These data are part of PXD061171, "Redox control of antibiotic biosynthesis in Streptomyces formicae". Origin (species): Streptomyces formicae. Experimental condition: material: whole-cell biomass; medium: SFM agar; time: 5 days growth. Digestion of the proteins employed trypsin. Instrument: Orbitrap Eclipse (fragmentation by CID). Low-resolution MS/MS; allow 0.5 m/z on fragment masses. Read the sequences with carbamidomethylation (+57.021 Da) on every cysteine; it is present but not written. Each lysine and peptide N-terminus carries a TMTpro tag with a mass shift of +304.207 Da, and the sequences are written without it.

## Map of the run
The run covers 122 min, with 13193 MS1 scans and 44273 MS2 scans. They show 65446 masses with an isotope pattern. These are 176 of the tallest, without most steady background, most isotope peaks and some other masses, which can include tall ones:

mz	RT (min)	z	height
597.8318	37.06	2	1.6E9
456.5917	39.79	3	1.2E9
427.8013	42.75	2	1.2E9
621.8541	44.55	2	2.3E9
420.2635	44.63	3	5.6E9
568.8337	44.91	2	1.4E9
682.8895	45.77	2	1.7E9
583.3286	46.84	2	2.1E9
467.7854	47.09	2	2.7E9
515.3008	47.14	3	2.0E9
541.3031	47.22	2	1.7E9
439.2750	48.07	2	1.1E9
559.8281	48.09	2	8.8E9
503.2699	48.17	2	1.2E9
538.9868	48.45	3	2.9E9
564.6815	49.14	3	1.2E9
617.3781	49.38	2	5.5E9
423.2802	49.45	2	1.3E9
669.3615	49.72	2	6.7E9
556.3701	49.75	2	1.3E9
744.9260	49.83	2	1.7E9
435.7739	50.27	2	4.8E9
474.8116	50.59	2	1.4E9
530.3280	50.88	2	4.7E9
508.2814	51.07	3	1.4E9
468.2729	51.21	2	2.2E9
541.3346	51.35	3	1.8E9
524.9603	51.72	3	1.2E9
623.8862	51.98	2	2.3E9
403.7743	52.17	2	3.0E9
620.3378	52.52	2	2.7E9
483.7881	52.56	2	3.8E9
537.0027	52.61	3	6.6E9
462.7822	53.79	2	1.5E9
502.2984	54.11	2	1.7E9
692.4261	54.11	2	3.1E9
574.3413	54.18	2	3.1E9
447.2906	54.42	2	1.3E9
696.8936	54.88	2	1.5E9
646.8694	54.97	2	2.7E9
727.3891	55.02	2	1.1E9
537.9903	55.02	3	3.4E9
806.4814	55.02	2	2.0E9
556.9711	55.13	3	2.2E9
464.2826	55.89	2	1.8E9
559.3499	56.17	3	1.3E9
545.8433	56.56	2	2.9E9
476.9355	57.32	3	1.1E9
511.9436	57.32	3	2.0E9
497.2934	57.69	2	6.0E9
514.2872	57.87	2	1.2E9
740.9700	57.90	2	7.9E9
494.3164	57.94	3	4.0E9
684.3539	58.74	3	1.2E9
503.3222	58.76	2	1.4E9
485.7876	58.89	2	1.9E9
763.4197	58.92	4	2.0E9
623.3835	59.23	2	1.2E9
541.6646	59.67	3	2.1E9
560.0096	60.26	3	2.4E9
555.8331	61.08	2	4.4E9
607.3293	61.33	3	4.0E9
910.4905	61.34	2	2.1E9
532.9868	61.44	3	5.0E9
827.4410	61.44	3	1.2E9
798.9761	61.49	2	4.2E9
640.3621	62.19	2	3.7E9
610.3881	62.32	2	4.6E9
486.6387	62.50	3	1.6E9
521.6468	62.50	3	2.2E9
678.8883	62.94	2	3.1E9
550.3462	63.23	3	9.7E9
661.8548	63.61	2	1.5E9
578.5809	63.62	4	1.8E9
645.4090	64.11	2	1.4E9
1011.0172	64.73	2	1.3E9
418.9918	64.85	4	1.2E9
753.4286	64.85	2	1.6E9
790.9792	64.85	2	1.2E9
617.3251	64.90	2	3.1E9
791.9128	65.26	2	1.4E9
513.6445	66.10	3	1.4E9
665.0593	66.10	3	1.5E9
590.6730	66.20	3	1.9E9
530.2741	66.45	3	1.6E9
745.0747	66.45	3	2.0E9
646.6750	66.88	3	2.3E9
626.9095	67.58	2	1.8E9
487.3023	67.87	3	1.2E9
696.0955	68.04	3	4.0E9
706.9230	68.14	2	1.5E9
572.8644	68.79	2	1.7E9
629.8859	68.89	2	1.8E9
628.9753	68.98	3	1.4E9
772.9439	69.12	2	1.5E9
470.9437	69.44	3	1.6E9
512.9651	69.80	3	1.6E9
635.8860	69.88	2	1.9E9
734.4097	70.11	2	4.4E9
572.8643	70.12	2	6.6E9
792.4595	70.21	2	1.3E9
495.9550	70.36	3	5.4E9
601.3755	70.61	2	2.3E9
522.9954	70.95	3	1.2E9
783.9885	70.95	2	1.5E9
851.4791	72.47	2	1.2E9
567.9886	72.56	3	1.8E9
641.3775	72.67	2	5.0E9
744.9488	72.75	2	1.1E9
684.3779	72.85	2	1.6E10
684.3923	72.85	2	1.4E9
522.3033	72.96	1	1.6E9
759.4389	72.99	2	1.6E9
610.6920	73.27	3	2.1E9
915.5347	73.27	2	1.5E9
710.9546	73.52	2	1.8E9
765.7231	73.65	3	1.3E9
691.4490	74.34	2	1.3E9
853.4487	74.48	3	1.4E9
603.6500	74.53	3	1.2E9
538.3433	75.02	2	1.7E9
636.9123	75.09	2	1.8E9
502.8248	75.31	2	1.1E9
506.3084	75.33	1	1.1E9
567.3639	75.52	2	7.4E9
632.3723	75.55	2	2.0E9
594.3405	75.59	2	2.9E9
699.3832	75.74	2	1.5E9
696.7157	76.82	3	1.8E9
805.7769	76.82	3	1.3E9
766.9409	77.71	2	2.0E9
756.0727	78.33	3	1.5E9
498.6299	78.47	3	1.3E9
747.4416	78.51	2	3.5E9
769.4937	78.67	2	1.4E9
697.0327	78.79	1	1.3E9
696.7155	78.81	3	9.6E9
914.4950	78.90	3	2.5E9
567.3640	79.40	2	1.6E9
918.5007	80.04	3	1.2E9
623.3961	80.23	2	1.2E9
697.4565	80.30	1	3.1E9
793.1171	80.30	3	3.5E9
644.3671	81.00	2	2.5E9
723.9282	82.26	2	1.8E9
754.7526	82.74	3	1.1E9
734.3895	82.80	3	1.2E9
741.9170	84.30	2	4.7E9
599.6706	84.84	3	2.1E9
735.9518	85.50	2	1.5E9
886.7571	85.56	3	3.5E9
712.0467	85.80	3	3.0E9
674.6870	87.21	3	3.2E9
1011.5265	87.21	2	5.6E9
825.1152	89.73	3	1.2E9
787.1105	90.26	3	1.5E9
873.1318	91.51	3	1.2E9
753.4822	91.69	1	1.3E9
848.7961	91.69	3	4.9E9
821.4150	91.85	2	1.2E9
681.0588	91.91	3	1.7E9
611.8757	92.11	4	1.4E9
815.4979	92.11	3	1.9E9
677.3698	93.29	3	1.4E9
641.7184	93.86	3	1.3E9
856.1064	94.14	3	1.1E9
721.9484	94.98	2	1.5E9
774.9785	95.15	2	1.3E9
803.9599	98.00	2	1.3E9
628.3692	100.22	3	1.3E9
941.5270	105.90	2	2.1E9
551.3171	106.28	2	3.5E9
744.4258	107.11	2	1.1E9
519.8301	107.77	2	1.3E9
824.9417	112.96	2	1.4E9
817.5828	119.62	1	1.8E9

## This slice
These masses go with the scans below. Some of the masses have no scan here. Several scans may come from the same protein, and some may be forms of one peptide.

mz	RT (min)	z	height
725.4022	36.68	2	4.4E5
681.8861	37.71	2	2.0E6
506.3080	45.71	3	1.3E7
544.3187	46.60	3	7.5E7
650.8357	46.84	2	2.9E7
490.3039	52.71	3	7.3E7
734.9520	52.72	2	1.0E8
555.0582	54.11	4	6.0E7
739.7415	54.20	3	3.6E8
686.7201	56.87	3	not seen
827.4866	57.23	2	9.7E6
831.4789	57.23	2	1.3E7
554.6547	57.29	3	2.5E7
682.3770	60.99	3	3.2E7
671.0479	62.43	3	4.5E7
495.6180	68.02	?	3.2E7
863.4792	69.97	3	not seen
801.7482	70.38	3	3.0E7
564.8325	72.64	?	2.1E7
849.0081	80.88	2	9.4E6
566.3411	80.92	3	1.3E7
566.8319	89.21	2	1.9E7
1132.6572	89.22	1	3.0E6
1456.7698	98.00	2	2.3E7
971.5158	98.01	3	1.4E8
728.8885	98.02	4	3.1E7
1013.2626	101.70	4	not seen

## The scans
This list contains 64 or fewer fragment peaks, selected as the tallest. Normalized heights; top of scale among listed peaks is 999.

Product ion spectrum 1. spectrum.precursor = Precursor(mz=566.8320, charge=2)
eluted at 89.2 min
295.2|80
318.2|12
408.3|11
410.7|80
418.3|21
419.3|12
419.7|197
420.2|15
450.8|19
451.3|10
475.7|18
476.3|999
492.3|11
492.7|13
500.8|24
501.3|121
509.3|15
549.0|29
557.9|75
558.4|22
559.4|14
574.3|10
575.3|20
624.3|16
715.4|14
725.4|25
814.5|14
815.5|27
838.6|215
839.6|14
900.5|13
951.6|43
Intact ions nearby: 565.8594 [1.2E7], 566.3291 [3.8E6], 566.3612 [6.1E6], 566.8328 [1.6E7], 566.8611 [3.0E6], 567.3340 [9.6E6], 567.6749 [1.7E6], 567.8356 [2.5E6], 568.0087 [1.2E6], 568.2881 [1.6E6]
Marked peaks: 295.2 (y2), 725.4 (b4), 838.6 (b5), 951.6 (b6), 557.9 (precursor-H2O++), 839.6 (b5 iso1)
Proposed sequence: YGVTILY
Reliability: confident

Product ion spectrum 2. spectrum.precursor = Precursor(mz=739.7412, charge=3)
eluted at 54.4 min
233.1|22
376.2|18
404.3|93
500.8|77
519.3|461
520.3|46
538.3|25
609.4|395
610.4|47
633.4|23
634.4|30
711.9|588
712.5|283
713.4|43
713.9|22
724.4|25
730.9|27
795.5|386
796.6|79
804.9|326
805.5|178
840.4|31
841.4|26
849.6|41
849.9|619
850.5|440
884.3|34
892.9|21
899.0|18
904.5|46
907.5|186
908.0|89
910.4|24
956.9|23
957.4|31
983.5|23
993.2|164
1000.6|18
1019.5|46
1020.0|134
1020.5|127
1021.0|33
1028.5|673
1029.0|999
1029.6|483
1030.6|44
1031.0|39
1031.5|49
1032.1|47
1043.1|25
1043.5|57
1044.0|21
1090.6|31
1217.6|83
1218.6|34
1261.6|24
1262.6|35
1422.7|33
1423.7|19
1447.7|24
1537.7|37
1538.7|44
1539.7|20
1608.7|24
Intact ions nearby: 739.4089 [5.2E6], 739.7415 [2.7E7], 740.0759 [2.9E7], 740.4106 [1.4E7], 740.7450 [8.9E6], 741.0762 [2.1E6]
Marked peaks: 538.3 (y2), 609.4 (y3), 724.4 (y4), 795.5 (y5), 910.4 (y6), 1217.6 (y9), 849.9 (y14++), 907.5 (y15++), 404.3 (b1), 519.3 (b2), 633.4 (b4), 1000.6 (b7), 500.8 (b7++), 1422.7 (b11), 711.9 (b11++), 1608.7 (b13), 804.9 (b13++), 840.4 (b14++), 520.3 (b2 iso1), 610.4 (y3 iso1), 796.6 (y5 iso1), 1218.6 (y9 iso1), 1423.7 (b11 iso1)
Proposed sequence: VDGGPNRPPLDADASK
Reliability: confident

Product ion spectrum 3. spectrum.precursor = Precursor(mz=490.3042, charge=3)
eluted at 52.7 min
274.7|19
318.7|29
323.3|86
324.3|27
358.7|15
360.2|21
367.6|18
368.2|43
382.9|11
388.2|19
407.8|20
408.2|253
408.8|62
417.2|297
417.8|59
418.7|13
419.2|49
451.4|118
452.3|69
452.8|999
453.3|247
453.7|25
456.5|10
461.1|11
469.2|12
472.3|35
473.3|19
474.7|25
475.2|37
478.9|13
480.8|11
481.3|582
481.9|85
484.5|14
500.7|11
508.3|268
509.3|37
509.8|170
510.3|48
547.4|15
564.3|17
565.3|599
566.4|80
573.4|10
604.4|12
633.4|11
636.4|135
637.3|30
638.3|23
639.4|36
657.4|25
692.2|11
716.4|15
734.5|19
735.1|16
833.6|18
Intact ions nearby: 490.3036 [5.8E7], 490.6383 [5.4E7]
Marked peaks: 451.4 (y1), 508.3 (y2), 565.3 (y3), 636.4 (y4), 318.7 (y4++), 417.2 (b6++), 452.8 (b7++), 481.3 (b8++), 509.8 (b9++), 408.2 (b6-H2O++), 472.3 (b8-H2O++), 509.3 (y2 iso1), 566.4 (y3 iso1), 637.3 (y4 iso1)
Proposed sequence: AASVTVAGGK
Reliability: confident

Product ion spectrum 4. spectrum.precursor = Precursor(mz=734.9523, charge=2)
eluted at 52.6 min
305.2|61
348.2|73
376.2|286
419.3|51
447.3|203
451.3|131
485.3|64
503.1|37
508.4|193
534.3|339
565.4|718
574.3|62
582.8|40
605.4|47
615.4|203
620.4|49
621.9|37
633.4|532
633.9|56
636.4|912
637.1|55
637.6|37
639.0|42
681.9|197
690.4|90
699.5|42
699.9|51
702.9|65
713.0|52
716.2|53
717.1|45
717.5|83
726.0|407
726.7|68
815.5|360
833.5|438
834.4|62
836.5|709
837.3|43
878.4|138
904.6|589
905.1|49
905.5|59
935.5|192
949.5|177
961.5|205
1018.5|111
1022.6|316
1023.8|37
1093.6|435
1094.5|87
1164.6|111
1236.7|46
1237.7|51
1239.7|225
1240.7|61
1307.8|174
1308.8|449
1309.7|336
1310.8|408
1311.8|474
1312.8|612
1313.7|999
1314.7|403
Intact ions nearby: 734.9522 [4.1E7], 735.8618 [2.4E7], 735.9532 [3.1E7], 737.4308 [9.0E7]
The same neutral mass as scan 3, in a different charge state and at about the same time. The peaks in common include that scan's y1, y2, y3 and y4.
Marked peaks: 451.3 (y1), 508.4 (y2), 565.4 (y3), 636.4 (y4), 836.5 (y6), 935.5 (y7), 1022.6 (y8), 1093.6 (y9), 376.2 (b1), 447.3 (b2), 534.3 (b3), 633.4 (b4), 833.5 (b6), 904.6 (b7), 961.5 (b8), 1018.5 (b9), 615.4 (b4-H2O), 815.5 (b6-H2O), 348.2 (a1), 419.3 (a2), 605.4 (a4), 726.0 (precursor-H2O++), 834.4 (b6 iso1), 1023.8 (y8 iso1), 1094.5 (y9 iso1)
Proposed sequence: AASVTVAGGK
Reliability: confident

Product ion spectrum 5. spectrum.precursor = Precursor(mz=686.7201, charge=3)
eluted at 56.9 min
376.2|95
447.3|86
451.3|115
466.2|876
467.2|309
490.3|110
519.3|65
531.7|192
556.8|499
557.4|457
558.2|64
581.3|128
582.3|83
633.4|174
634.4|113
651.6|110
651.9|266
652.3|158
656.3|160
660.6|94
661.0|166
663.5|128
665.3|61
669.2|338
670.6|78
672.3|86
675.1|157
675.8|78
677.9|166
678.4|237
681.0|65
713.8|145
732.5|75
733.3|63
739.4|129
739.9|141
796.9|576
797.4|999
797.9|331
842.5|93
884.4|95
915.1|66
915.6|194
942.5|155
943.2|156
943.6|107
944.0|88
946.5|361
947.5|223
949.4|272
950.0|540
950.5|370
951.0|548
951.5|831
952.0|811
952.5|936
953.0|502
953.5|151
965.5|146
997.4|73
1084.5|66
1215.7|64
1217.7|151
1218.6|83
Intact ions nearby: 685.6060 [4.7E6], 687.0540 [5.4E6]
Marked peaks: 466.2 (y4), 581.3 (y5), 556.8 (y7++), 713.8 (y10++), 519.3 (y11+++), 376.2 (b1), 447.3 (b2), 633.4 (b4), 732.5 (b5), 946.5 (b7), 739.9 (b9++), 796.9 (b10++), 942.5 (b13++), 681.0 (precursor-H2O+++), 467.2 (y4 iso1), 947.5 (b7 iso1)
Proposed sequence: AAGEVVDVKDGYAR
Reliability: confident

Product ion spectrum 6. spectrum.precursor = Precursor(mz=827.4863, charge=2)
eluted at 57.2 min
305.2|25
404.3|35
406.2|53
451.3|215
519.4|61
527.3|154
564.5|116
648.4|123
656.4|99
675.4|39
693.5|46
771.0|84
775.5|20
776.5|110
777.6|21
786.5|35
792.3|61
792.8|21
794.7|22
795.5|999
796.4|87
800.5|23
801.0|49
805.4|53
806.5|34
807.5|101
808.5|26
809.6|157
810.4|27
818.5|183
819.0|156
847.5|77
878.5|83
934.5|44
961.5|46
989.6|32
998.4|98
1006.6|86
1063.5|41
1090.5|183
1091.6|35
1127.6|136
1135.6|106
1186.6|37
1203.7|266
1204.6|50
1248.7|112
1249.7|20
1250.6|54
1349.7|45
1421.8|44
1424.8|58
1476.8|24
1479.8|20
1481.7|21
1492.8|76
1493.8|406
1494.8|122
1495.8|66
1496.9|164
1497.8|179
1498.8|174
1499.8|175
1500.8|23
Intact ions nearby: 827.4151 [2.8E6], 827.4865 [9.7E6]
Marked peaks: 451.3 (y1), 564.5 (y2), 693.5 (y3), 807.5 (y4), 404.3 (y4++), 878.5 (y5), 1006.6 (y6), 1135.6 (y7), 1248.7 (y8), 406.2 (b1), 519.4 (b2), 648.4 (b3), 776.5 (b4), 847.5 (b5), 961.5 (b6), 1090.5 (b7), 1203.7 (b8), 675.4 (y3-H2O), 989.6 (y6-NH3), 1186.6 (b8-NH3), 818.5 (precursor-H2O++), 777.6 (b4 iso1), 808.5 (y4 iso1), 1091.6 (b7 iso1), 1204.6 (b8 iso1), 1249.7 (y8 iso1)
Proposed sequence: TIEQANEIK
Reliability: confident

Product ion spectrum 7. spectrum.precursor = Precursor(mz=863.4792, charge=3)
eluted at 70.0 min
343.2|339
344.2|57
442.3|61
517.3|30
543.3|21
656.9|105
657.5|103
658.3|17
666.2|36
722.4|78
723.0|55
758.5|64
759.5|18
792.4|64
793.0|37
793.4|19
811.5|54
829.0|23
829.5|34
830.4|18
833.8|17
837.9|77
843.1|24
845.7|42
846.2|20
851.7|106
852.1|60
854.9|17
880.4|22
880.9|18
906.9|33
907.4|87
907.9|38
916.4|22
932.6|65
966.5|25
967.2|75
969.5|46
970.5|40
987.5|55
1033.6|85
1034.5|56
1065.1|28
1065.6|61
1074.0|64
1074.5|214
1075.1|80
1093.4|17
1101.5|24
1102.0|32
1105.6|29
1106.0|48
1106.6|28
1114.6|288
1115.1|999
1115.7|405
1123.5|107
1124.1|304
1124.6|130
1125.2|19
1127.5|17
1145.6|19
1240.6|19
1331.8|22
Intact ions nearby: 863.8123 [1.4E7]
Marked peaks: 343.2 (y3), 442.3 (y4), 543.3 (y5), 657.5 (y6), 758.5 (y7), 829.5 (y8), 987.5 (y10), 1145.6 (y12), 829.0 (y17++), 932.6 (b7), 1033.6 (b8), 722.4 (b12++), 1074.5 (b20++), 1124.1 (b21++), 811.5 (y8-H2O), 969.5 (y10-H2O), 1065.1 (b20-H2O++), 1115.1 (b21-H2O++), 907.4 (b17-H2O++ or b17-NH3++), 658.3 (y6 iso1), 759.5 (y7 iso1), 830.4 (y8 iso1), 1034.5 (b8 iso1)
Proposed sequence: TGPGTTITPTVLSAGTATNTVPAR
Reliability: probable

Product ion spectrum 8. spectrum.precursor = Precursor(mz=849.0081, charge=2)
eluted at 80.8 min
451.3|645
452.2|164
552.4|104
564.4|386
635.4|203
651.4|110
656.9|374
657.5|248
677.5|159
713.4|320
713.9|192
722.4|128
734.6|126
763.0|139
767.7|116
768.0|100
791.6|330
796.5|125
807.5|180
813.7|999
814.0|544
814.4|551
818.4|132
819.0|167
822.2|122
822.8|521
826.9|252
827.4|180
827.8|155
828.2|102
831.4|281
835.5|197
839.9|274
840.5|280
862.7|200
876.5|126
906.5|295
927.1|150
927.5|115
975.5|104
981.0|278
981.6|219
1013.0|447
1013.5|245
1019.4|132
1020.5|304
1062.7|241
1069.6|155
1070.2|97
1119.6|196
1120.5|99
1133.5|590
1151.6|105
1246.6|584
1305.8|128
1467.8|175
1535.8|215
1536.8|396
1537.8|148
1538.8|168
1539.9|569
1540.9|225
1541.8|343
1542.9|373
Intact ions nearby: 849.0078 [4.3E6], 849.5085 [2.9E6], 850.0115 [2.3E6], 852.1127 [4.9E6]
Marked peaks: 451.3 (y1), 564.4 (y2), 677.5 (y3), 791.6 (y4), 862.7 (y5), 975.5 (y6), 1062.7 (y7), 1305.8 (y9), 635.4 (b3), 722.4 (b4), 835.5 (b5), 906.5 (b6), 1020.5 (b7), 1133.5 (b8), 1246.6 (b9), 818.4 (b5-NH3), 839.9 (precursor-H2O++), 452.2 (y1 iso1)
Proposed sequence: SNESLANLLK
Reliability: confident

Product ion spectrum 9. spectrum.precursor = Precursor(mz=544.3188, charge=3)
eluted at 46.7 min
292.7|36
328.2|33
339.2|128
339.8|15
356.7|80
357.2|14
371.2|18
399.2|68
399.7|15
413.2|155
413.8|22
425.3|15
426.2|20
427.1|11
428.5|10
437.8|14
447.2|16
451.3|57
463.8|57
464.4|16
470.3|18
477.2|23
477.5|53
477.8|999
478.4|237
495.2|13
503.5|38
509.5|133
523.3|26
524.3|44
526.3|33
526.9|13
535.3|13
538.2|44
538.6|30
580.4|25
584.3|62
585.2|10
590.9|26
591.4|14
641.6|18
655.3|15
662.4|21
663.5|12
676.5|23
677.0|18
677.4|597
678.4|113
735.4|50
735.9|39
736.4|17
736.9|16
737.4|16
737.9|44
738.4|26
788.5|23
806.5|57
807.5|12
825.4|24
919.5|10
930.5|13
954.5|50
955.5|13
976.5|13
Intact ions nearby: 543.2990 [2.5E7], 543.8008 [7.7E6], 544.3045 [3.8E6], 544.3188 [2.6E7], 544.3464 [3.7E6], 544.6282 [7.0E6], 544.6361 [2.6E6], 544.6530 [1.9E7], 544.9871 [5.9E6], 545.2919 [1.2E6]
Marked peaks: 451.3 (y1), 580.4 (y2), 677.4 (y3), 339.2 (y3++), 806.5 (y4), 524.3 (y7++), 584.3 (b3), 292.7 (b3++), 328.2 (b4++), 356.7 (b5++), 825.4 (b6), 413.2 (b6++), 954.5 (b7), 477.8 (b7++), 526.3 (b8++), 590.9 (b9++), 788.5 (y4-H2O), 585.2 (b3 iso1), 678.4 (y3 iso1), 955.5 (b7 iso1)
Proposed sequence: AAHAGLEPEK
Reliability: confident

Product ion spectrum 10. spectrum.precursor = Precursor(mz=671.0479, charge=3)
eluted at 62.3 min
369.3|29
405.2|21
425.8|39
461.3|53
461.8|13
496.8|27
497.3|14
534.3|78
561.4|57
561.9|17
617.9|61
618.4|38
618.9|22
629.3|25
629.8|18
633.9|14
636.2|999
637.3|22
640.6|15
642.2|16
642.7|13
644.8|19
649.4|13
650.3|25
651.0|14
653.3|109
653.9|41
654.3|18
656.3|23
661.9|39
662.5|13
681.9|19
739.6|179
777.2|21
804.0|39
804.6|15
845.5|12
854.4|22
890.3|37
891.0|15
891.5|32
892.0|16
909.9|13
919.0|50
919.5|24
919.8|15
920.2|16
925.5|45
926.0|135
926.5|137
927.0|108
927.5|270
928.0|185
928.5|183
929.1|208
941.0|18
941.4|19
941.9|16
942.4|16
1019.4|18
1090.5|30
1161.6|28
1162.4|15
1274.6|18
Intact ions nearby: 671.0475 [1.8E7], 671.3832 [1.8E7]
Marked peaks: 405.2 (y3), 534.3 (y4), 777.2 (y6), 890.3 (y7), 1090.5 (y9), 1161.6 (y10), 369.3 (b1++), 425.8 (b2++), 461.3 (b3++), 496.8 (b4++), 561.4 (b5++), 617.9 (b6++), 739.6 (b8++), 804.0 (b9++), 854.4 (b10++), 919.0 (b11++), 1162.4 (y10 iso1)
Proposed sequence: KIAAEIQDETER
Reliability: confident

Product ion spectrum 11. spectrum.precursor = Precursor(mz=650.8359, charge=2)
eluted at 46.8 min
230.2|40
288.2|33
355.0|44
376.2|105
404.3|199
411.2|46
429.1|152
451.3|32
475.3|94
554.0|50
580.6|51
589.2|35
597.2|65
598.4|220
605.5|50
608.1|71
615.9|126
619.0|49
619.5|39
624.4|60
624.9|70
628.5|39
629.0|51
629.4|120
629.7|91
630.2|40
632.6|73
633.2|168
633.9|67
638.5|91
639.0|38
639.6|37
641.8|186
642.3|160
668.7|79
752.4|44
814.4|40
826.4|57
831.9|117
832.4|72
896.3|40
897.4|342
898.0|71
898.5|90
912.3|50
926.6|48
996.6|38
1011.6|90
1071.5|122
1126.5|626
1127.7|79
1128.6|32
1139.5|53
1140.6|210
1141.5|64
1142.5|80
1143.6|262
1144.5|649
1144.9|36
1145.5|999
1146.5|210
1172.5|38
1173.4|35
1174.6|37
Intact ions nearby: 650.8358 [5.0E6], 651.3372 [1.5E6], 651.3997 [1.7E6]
Marked peaks: 826.4 (y6), 897.4 (y7), 404.3 (b1), 475.3 (b2), 638.5 (b3), 752.4 (b4), 912.3 (b5), 1011.6 (b6), 1126.5 (b7), 376.2 (a1), 641.8 (precursor-H2O++), 1127.7 (b7 iso1)
Proposed sequence: VAYNCVDR
Reliability: confident

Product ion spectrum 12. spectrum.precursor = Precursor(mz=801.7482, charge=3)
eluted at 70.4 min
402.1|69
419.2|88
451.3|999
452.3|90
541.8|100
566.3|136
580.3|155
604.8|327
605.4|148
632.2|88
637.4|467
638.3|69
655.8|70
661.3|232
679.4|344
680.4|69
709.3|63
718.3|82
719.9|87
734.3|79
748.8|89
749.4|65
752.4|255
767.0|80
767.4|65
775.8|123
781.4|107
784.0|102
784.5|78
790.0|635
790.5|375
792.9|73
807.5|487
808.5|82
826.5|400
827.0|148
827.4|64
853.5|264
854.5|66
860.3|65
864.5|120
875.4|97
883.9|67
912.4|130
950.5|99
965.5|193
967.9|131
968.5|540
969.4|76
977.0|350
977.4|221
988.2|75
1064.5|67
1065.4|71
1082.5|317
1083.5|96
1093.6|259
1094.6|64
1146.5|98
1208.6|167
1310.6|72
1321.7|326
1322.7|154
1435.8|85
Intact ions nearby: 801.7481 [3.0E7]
Marked peaks: 451.3 (y1), 580.3 (y2), 637.4 (y3), 752.4 (y4), 853.5 (y5), 968.5 (y6), 1082.5 (y7), 541.8 (y7++), 1310.6 (y9), 655.8 (y9++), 719.9 (y10++), 419.2 (b1), 566.3 (b2), 679.4 (b3), 807.5 (b4), 864.5 (b5), 965.5 (b6), 1093.6 (b7), 1208.6 (b8), 604.8 (b8++), 1321.7 (b9), 1435.8 (b10), 718.3 (b10++), 775.8 (b11++), 826.5 (b12++), 883.9 (b13++), 912.4 (b14++), 977.0 (b15++), 734.3 (y4-H2O), 950.5 (y6-H2O), 1064.5 (y7-H2O), 1065.4 (y7-NH3), 790.0 (y12-H2O++), 709.3 (b10-H2O++), 767.0 (b11-H2O++), 967.9 (b15-H2O++), 661.3 (b9++ or b3-H2O), 452.3 (y1 iso1), 638.3 (y3 iso1), 680.4 (b3 iso1), 808.5 (b4 iso1), 854.5 (y5 iso1), 969.4 (y6 iso1), 1083.5 (y7 iso1), 1094.6 (b7 iso1), 1322.7 (b9 iso1)
Proposed sequence: NFLQGTQDLNDTDGEK
Reliability: confident

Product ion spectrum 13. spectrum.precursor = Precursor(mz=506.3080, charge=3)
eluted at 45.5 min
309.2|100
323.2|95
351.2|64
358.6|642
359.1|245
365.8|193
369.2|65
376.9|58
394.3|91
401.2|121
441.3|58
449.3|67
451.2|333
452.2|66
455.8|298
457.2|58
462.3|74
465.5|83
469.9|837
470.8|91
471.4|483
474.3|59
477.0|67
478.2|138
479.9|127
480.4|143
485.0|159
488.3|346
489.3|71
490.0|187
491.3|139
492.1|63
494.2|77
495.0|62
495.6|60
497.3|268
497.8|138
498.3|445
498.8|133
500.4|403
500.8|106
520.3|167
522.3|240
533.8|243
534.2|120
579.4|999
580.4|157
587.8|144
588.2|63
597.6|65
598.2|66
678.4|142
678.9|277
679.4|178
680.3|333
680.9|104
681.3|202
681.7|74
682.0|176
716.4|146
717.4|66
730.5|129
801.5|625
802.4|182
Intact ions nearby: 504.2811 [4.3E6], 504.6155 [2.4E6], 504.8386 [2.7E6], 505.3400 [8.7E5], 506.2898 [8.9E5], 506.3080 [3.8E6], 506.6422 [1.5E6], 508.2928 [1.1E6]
Marked peaks: 451.2 (y1), 522.3 (y2), 579.4 (y3), 716.4 (y4), 394.3 (y5++), 520.3 (b3), 730.5 (b5), 365.8 (b5++), 801.5 (b6), 401.2 (b6++), 469.9 (b7++), 498.3 (b8++), 533.8 (b9++), 500.4 (precursor-H2O+++), 452.2 (y1 iso1), 580.4 (y3 iso1), 717.4 (y4 iso1), 802.4 (b6 iso1)
Proposed sequence: SAGPLAHGAK
Reliability: confident

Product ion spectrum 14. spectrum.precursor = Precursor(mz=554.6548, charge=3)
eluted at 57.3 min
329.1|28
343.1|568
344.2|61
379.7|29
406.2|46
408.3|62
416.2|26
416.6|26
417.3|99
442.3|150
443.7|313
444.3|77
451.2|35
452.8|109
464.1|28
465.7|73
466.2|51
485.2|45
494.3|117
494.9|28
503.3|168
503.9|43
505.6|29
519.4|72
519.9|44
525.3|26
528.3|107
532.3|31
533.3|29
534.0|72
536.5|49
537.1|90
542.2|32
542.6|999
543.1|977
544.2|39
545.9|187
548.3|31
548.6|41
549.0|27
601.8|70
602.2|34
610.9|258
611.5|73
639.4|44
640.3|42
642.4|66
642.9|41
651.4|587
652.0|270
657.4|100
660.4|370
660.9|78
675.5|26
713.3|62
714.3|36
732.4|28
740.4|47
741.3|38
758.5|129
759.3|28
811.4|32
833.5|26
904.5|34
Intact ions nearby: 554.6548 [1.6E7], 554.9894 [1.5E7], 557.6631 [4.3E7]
Relative to scan 7, the neutral mass is about 926.47 Da lighter. Recurring here: scan 7's y3, y4, y5, y6 and y7. Shifted by that mass, divided by the ion's charge: scan 7's b20++ to 610.9 (b10++ here), b21++ to 660.4 (b11++ here).
Marked peaks: 343.1 (y3), 442.3 (y4), 543.1 (y5), 657.4 (y6), 758.5 (y7), 379.7 (y7++), 675.5 (b4), 732.4 (b5), 833.5 (b6), 417.3 (b6++), 904.5 (b7), 452.8 (b7++), 503.3 (b8++), 610.9 (b10++), 660.4 (b11++), 525.3 (y5-H2O), 639.4 (y6-H2O), 443.7 (b7-H2O++), 651.4 (b11-H2O++), 494.3 (y10++ or b8-H2O++), 544.2 (y5 iso1), 759.3 (y7 iso1)
Proposed sequence: VLSAGTATNTVPAR
Reliability: confident

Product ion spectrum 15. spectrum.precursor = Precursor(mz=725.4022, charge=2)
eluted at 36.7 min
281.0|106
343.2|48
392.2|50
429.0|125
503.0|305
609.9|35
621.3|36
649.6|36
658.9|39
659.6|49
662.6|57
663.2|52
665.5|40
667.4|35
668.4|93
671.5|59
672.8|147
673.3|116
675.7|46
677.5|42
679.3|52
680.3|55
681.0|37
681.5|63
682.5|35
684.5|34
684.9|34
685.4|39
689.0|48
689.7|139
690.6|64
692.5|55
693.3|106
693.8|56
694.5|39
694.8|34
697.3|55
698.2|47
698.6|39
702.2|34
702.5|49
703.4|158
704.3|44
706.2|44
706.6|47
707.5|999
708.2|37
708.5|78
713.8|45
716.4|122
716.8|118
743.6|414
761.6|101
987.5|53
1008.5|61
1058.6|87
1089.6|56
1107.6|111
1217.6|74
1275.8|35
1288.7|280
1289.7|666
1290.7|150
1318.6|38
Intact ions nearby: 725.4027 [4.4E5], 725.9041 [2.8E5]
Compared with scan 14, this peptide measures about 212.15 Da lighter. Shared peaks include that scan's y3. Shifted by that mass: that scan's b6 to 621.3 (b4 here), b7 to 692.5 (b5 here).
Marked peaks: 343.2 (y3), 987.5 (y10), 1058.6 (y11), 392.2 (b1), 621.3 (b4), 692.5 (b5), 1008.5 (b8), 1107.6 (b9), 1275.8 (b11), 1089.6 (b9-H2O), 716.4 (precursor-H2O++)
Proposed sequence: SAGTATNTVPAR
Reliability: probable

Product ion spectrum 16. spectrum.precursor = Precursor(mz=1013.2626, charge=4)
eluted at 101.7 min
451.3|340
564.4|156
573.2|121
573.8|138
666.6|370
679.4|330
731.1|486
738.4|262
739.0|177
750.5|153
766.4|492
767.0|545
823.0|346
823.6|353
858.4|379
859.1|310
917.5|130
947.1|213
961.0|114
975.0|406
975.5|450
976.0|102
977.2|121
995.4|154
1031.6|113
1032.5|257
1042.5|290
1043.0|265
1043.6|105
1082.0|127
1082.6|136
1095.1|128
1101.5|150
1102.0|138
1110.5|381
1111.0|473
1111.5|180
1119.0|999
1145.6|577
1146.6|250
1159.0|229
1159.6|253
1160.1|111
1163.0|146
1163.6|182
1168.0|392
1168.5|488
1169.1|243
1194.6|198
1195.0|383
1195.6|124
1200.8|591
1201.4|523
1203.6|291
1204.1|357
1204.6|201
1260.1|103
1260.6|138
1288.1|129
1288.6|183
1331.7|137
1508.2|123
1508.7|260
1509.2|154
Marked peaks: 451.3 (y1), 564.4 (y2), 679.4 (y3), 750.5 (y4), 738.4 (y11++), 917.5 (y14++), 975.0 (y15++), 1031.6 (y16++), 1082.0 (y17++), 1111.0 (y18++), 1168.5 (y19++), 1204.1 (y20++), 1260.6 (y21++), 1032.5 (b7), 1145.6 (b8), 1331.7 (b9), 995.4 (b16++), 1288.6 (b21++), 1508.7 (b25++), 1146.6 (b8 iso1)
Proposed sequence: EAGNQDLLWEALADGTIDCVVTDHSPSTADLK
Reliability: confident

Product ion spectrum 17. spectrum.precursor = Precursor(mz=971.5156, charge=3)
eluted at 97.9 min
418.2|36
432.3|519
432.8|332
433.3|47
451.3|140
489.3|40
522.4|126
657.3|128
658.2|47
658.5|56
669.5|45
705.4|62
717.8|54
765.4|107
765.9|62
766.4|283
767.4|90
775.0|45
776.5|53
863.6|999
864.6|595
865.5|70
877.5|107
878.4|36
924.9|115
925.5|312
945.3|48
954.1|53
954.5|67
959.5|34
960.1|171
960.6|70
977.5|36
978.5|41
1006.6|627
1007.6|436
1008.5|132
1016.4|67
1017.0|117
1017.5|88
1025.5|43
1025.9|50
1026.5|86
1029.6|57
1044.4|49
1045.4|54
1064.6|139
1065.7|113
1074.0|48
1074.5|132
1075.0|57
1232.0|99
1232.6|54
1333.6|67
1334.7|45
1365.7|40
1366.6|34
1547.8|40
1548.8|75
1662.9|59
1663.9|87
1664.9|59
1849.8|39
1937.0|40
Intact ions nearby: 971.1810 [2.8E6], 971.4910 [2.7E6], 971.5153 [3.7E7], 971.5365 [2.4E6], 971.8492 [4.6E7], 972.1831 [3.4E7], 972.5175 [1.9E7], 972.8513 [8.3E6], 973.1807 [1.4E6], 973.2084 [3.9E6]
Marked peaks: 451.3 (y1), 522.4 (y2), 669.5 (y3), 766.4 (y4), 863.6 (y5), 432.3 (y5++), 977.5 (y6), 489.3 (y6++), 1064.6 (y7), 1365.7 (y9), 954.1 (y14++), 418.2 (b1), 705.4 (b3), 776.5 (b4), 877.5 (b5), 1006.6 (b6), 1333.6 (b9), 717.8 (b10++), 1547.8 (b11), 1662.9 (b12), 924.9 (b13++), 1025.5 (b15++), 1074.5 (b16++), 1232.0 (b19++), 960.6 (y6-NH3), 1232.6 (y8-H2O), 765.4 (b11-H2O++), 1016.4 (b15-H2O++), 978.5 (a6), 767.4 (y4 iso1), 864.6 (y5 iso1), 878.4 (b5 iso1), 1007.6 (b6 iso1), 1065.7 (y7 iso1), 1334.7 (b9 iso1), 1366.6 (y9 iso1)
Proposed sequence: LTWATEPTETLDWSNPPFAK
Reliability: confident

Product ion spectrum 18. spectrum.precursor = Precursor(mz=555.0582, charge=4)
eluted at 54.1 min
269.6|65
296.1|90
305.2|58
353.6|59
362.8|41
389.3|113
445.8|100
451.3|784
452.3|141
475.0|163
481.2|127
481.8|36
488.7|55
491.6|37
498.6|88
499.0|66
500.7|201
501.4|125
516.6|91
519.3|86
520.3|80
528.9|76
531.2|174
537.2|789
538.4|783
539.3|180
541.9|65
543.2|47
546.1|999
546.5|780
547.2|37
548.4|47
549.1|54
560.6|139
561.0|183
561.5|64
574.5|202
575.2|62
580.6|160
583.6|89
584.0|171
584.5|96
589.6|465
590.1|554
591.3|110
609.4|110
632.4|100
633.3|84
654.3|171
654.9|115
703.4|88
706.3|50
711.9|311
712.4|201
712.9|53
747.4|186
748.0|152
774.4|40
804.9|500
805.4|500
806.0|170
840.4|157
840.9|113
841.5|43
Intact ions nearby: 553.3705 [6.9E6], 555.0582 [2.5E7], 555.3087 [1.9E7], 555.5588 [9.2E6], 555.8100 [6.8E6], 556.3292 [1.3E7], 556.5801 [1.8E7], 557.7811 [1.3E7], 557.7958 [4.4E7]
The same neutral mass as scan 2, at another charge and at about the same time. The peaks in common include that scan's b2, b7++, b11++, b13++ and b14++.
Marked peaks: 451.3 (y1), 305.2 (y3++), 362.8 (y4++), 561.0 (y8++), 519.3 (b2), 500.7 (b7++), 654.3 (b10++), 711.9 (b11++), 747.4 (b12++), 804.9 (b13++), 840.4 (b14++), 706.3 (y4-H2O), 548.4 (a3), 609.4 (y3 or y9++), 452.3 (y1 iso1)
Proposed sequence: VDGGPNRPPLDADASK
Reliability: confident

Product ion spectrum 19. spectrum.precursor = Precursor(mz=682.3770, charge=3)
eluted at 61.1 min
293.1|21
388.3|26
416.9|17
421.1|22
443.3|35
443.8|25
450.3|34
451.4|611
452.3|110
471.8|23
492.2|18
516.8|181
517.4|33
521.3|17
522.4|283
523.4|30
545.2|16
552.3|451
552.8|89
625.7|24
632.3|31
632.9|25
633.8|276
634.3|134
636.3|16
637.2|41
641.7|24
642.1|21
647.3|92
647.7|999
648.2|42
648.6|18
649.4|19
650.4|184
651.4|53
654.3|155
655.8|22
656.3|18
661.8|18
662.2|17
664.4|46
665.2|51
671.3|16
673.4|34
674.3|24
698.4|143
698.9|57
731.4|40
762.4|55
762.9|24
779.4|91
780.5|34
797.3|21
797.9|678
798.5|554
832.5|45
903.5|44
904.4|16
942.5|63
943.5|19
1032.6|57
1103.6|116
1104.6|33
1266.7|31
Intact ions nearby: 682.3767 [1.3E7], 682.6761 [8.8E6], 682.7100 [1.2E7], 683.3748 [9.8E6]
Marked peaks: 451.4 (y1), 522.4 (y2), 650.4 (y3), 779.4 (y4), 942.5 (y5), 471.8 (y5++), 632.3 (b4), 731.4 (b5), 832.5 (b6), 903.5 (b7), 1032.6 (b8), 516.8 (b8++), 1103.6 (b9), 552.3 (b9++), 1266.7 (b10), 633.8 (b10++), 797.9 (b13++), 443.3 (b7-H2O++), 698.4 (b11++ or y10-H2O++), 523.4 (y2 iso1), 651.4 (y3 iso1), 780.5 (y4 iso1), 904.4 (b7 iso1), 943.5 (y5 iso1), 1104.6 (b9 iso1)
Proposed sequence: AAANVTAEAYEQAK
Reliability: confident

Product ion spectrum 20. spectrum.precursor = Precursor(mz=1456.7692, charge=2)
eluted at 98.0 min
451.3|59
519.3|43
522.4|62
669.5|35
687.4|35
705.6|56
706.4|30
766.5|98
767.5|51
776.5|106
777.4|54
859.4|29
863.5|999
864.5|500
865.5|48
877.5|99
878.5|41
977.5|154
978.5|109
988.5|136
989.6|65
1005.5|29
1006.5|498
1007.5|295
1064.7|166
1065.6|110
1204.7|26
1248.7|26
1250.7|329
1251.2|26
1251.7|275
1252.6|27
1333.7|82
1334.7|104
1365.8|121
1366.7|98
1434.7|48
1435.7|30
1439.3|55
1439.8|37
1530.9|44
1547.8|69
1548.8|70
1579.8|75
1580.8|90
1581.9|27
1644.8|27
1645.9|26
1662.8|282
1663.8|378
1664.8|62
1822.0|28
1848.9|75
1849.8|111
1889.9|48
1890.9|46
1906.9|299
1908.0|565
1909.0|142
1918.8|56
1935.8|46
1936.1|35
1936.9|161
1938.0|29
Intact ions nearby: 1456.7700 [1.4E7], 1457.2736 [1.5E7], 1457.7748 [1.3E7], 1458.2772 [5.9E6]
The same neutral mass as scan 17, at another charge and at about the same time. The peaks in common include that scan's y1, y2, y3, y4, y5, y6, y7 and y9.
Marked peaks: 451.3 (y1), 522.4 (y2), 669.5 (y3), 766.5 (y4), 863.5 (y5), 977.5 (y6), 1064.7 (y7), 1250.7 (y8), 1365.8 (y9), 1579.8 (y11), 1906.9 (y14), 519.3 (b2), 705.6 (b3), 776.5 (b4), 877.5 (b5), 1006.5 (b6), 1204.7 (b8), 1333.7 (b9), 1434.7 (b10), 1547.8 (b11), 1662.8 (b12), 1848.9 (b13), 1936.1 (b14), 1889.9 (y14-NH3), 687.4 (b3-H2O), 859.4 (b5-H2O), 988.5 (b6-H2O), 1644.8 (b12-H2O), 1908.0 (a14), 706.4 (b3 iso1), 767.5 (y4 iso1), 777.4 (b4 iso1), 864.5 (y5 iso1), 878.5 (b5 iso1), 1007.5 (b6 iso1), 1065.6 (y7 iso1), 1366.7 (y9 iso1), 1435.7 (b10 iso1), 1548.8 (b11 iso1), 1580.8 (y11 iso1), 1890.9 (y14-NH3 iso1)
Proposed sequence: LTWATEPTETLDWSNPPFAK
Reliability: confident

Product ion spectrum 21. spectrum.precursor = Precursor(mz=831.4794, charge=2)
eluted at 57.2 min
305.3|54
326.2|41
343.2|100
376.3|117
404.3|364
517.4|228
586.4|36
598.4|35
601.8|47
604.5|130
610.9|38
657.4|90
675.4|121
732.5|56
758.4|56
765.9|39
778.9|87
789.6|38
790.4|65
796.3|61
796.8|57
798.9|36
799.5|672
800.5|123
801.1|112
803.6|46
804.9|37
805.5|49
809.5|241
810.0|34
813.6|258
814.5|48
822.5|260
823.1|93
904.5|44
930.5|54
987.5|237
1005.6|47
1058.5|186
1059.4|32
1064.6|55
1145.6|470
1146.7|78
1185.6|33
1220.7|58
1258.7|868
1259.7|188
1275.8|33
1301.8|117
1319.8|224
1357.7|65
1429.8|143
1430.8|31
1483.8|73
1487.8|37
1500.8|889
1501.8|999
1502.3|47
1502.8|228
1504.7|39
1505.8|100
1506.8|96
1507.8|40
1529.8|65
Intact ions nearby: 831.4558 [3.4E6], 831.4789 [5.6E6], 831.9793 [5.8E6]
The same neutral mass as scan 14, at another charge and at about the same time. Shared peaks include that scan's b4, b5, b7, y3 and y7.
Marked peaks: 343.2 (y3), 758.4 (y7), 930.5 (y9), 987.5 (y10), 1058.5 (y11), 1145.6 (y12), 1258.7 (y13), 404.3 (b1), 517.4 (b2), 604.5 (b3), 675.4 (b4), 732.5 (b5), 904.5 (b7), 1005.6 (b8), 1220.7 (b10), 1319.8 (b11), 1487.8 (b13), 326.2 (y3-NH3), 586.4 (b3-H2O), 1301.8 (b11-H2O), 376.3 (a1), 805.5 (a6), 657.4 (b4-H2O or y6), 822.5 (precursor-H2O++), 1059.4 (y11 iso1), 1146.7 (y12 iso1), 1259.7 (y13 iso1)
Proposed sequence: VLSAGTATNTVPAR
Reliability: confident

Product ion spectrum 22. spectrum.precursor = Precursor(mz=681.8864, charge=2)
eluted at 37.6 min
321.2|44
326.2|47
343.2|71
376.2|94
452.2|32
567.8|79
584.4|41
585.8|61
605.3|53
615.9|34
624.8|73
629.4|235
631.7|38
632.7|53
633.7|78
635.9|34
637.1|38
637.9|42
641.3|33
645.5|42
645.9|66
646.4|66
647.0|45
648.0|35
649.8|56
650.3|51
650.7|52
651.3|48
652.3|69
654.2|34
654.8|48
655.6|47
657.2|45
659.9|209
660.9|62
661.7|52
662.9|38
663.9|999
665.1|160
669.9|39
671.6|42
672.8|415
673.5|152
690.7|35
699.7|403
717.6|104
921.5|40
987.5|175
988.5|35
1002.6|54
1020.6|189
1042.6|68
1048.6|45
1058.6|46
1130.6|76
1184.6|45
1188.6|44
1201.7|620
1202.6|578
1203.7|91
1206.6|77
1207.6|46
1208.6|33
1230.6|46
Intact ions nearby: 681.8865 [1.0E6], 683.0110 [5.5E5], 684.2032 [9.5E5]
Against scan 15, the neutral mass is about 87.03 Da lighter. The peaks in common include scan 15's y3 and y10. Moved by the same mass: scan 15's b5 to 605.3 (b4 here), b8 to 921.5 (b7 here), b9 to 1020.6 (b8 here), b11 to 1188.6 (b10 here).
Marked peaks: 343.2 (y3), 987.5 (y10), 376.2 (b1), 605.3 (b4), 921.5 (b7), 1020.6 (b8), 1188.6 (b10), 326.2 (y3-NH3), 1002.6 (b8-H2O), 672.8 (precursor-H2O++), 988.5 (y10 iso1)
Proposed sequence: AGTATNTVPAR
Reliability: confident

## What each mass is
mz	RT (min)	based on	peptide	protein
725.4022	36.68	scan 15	SAGTATNTVPAR	Putative peptidase (A0A291QML6)
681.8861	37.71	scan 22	AGTATNTVPAR	Putative peptidase (A0A291QML6)
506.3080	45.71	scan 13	SAGPLAHGAK	histidine kinase (A0A291QG21)
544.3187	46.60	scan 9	AAHAGLEPEK	Putative peptidase (A0A291QML6)
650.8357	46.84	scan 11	VAYNCVDR	acsA
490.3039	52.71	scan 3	AASVTVAGGK	allantoinase (A0A291QIU8)
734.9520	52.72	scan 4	AASVTVAGGK	allantoinase (A0A291QIU8)
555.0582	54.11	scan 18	VDGGPNRPPLDADASK	Putative peptidase (A0A291QML6)
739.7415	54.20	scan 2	VDGGPNRPPLDADASK	Putative peptidase (A0A291QML6)
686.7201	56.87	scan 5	AAGEVVDVKDGYAR	rplI
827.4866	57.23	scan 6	TIEQANEIK	rplI
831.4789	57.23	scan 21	VLSAGTATNTVPAR	Putative peptidase (A0A291QML6)
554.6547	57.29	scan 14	VLSAGTATNTVPAR	Putative peptidase (A0A291QML6)
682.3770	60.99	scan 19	AAANVTAEAYEQAK	acsA
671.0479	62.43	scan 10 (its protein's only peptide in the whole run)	KIAAEIQDETER	DUF7455 domain-containing protein (A0A291QHQ0) (rests on one peptide)
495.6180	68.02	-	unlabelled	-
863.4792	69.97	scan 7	TGPGTTITPTVLSAGTATNTVPAR	Putative peptidase (A0A291QML6)
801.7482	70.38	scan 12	NFLQGTQDLNDTDGEK	histidine kinase (A0A291QG21)
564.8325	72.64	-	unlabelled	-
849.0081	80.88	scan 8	SNESLANLLK	acsA
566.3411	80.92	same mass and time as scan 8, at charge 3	SNESLANLLK	acsA
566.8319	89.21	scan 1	YGVTILY	acsA
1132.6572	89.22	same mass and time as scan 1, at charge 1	YGVTILY	acsA
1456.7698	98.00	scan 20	LTWATEPTETLDWSNPPFAK	acsA
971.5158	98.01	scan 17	LTWATEPTETLDWSNPPFAK	acsA
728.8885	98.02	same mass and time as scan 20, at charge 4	LTWATEPTETLDWSNPPFAK	acsA
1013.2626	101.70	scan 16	EAGNQDLLWEALADGTIDCVVTDHSPSTADLK	allantoinase (A0A291QIU8)

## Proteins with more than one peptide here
- Scans 1, 8, 11, 17, 19 and 20: 5 peptides of Acetyl-coenzyme A synthetase (acsA, A0A291QD06). These scans cover residues 2-11, 24-37, 51-70, 79-86 and 350-356 of its 652 residues.
- Scans 2, 7, 9, 14, 15, 18, 21 and 22: 6 peptides of Putative peptidase (KY5_7738, A0A291QML6). These scans cover residues 190-199, 225-248 and 284-299 of its 376 residues.
- Scans 3, 4 and 16: 2 peptides of allantoinase (KY5_6613, A0A291QIU8). These scans cover residues 25-34 and 293-324 of its 449 residues.
- Scans 5 and 6: 2 peptides of Large ribosomal subunit protein bL9 (rplI, A0A291QBQ0). These scans cover residues 14-27 and 61-69 of its 148 residues.
- Scans 12 and 13: 2 peptides of histidine kinase (KY5_5722c, A0A291QG21). These scans cover residues 155-164 and 183-198 of its 1361 residues.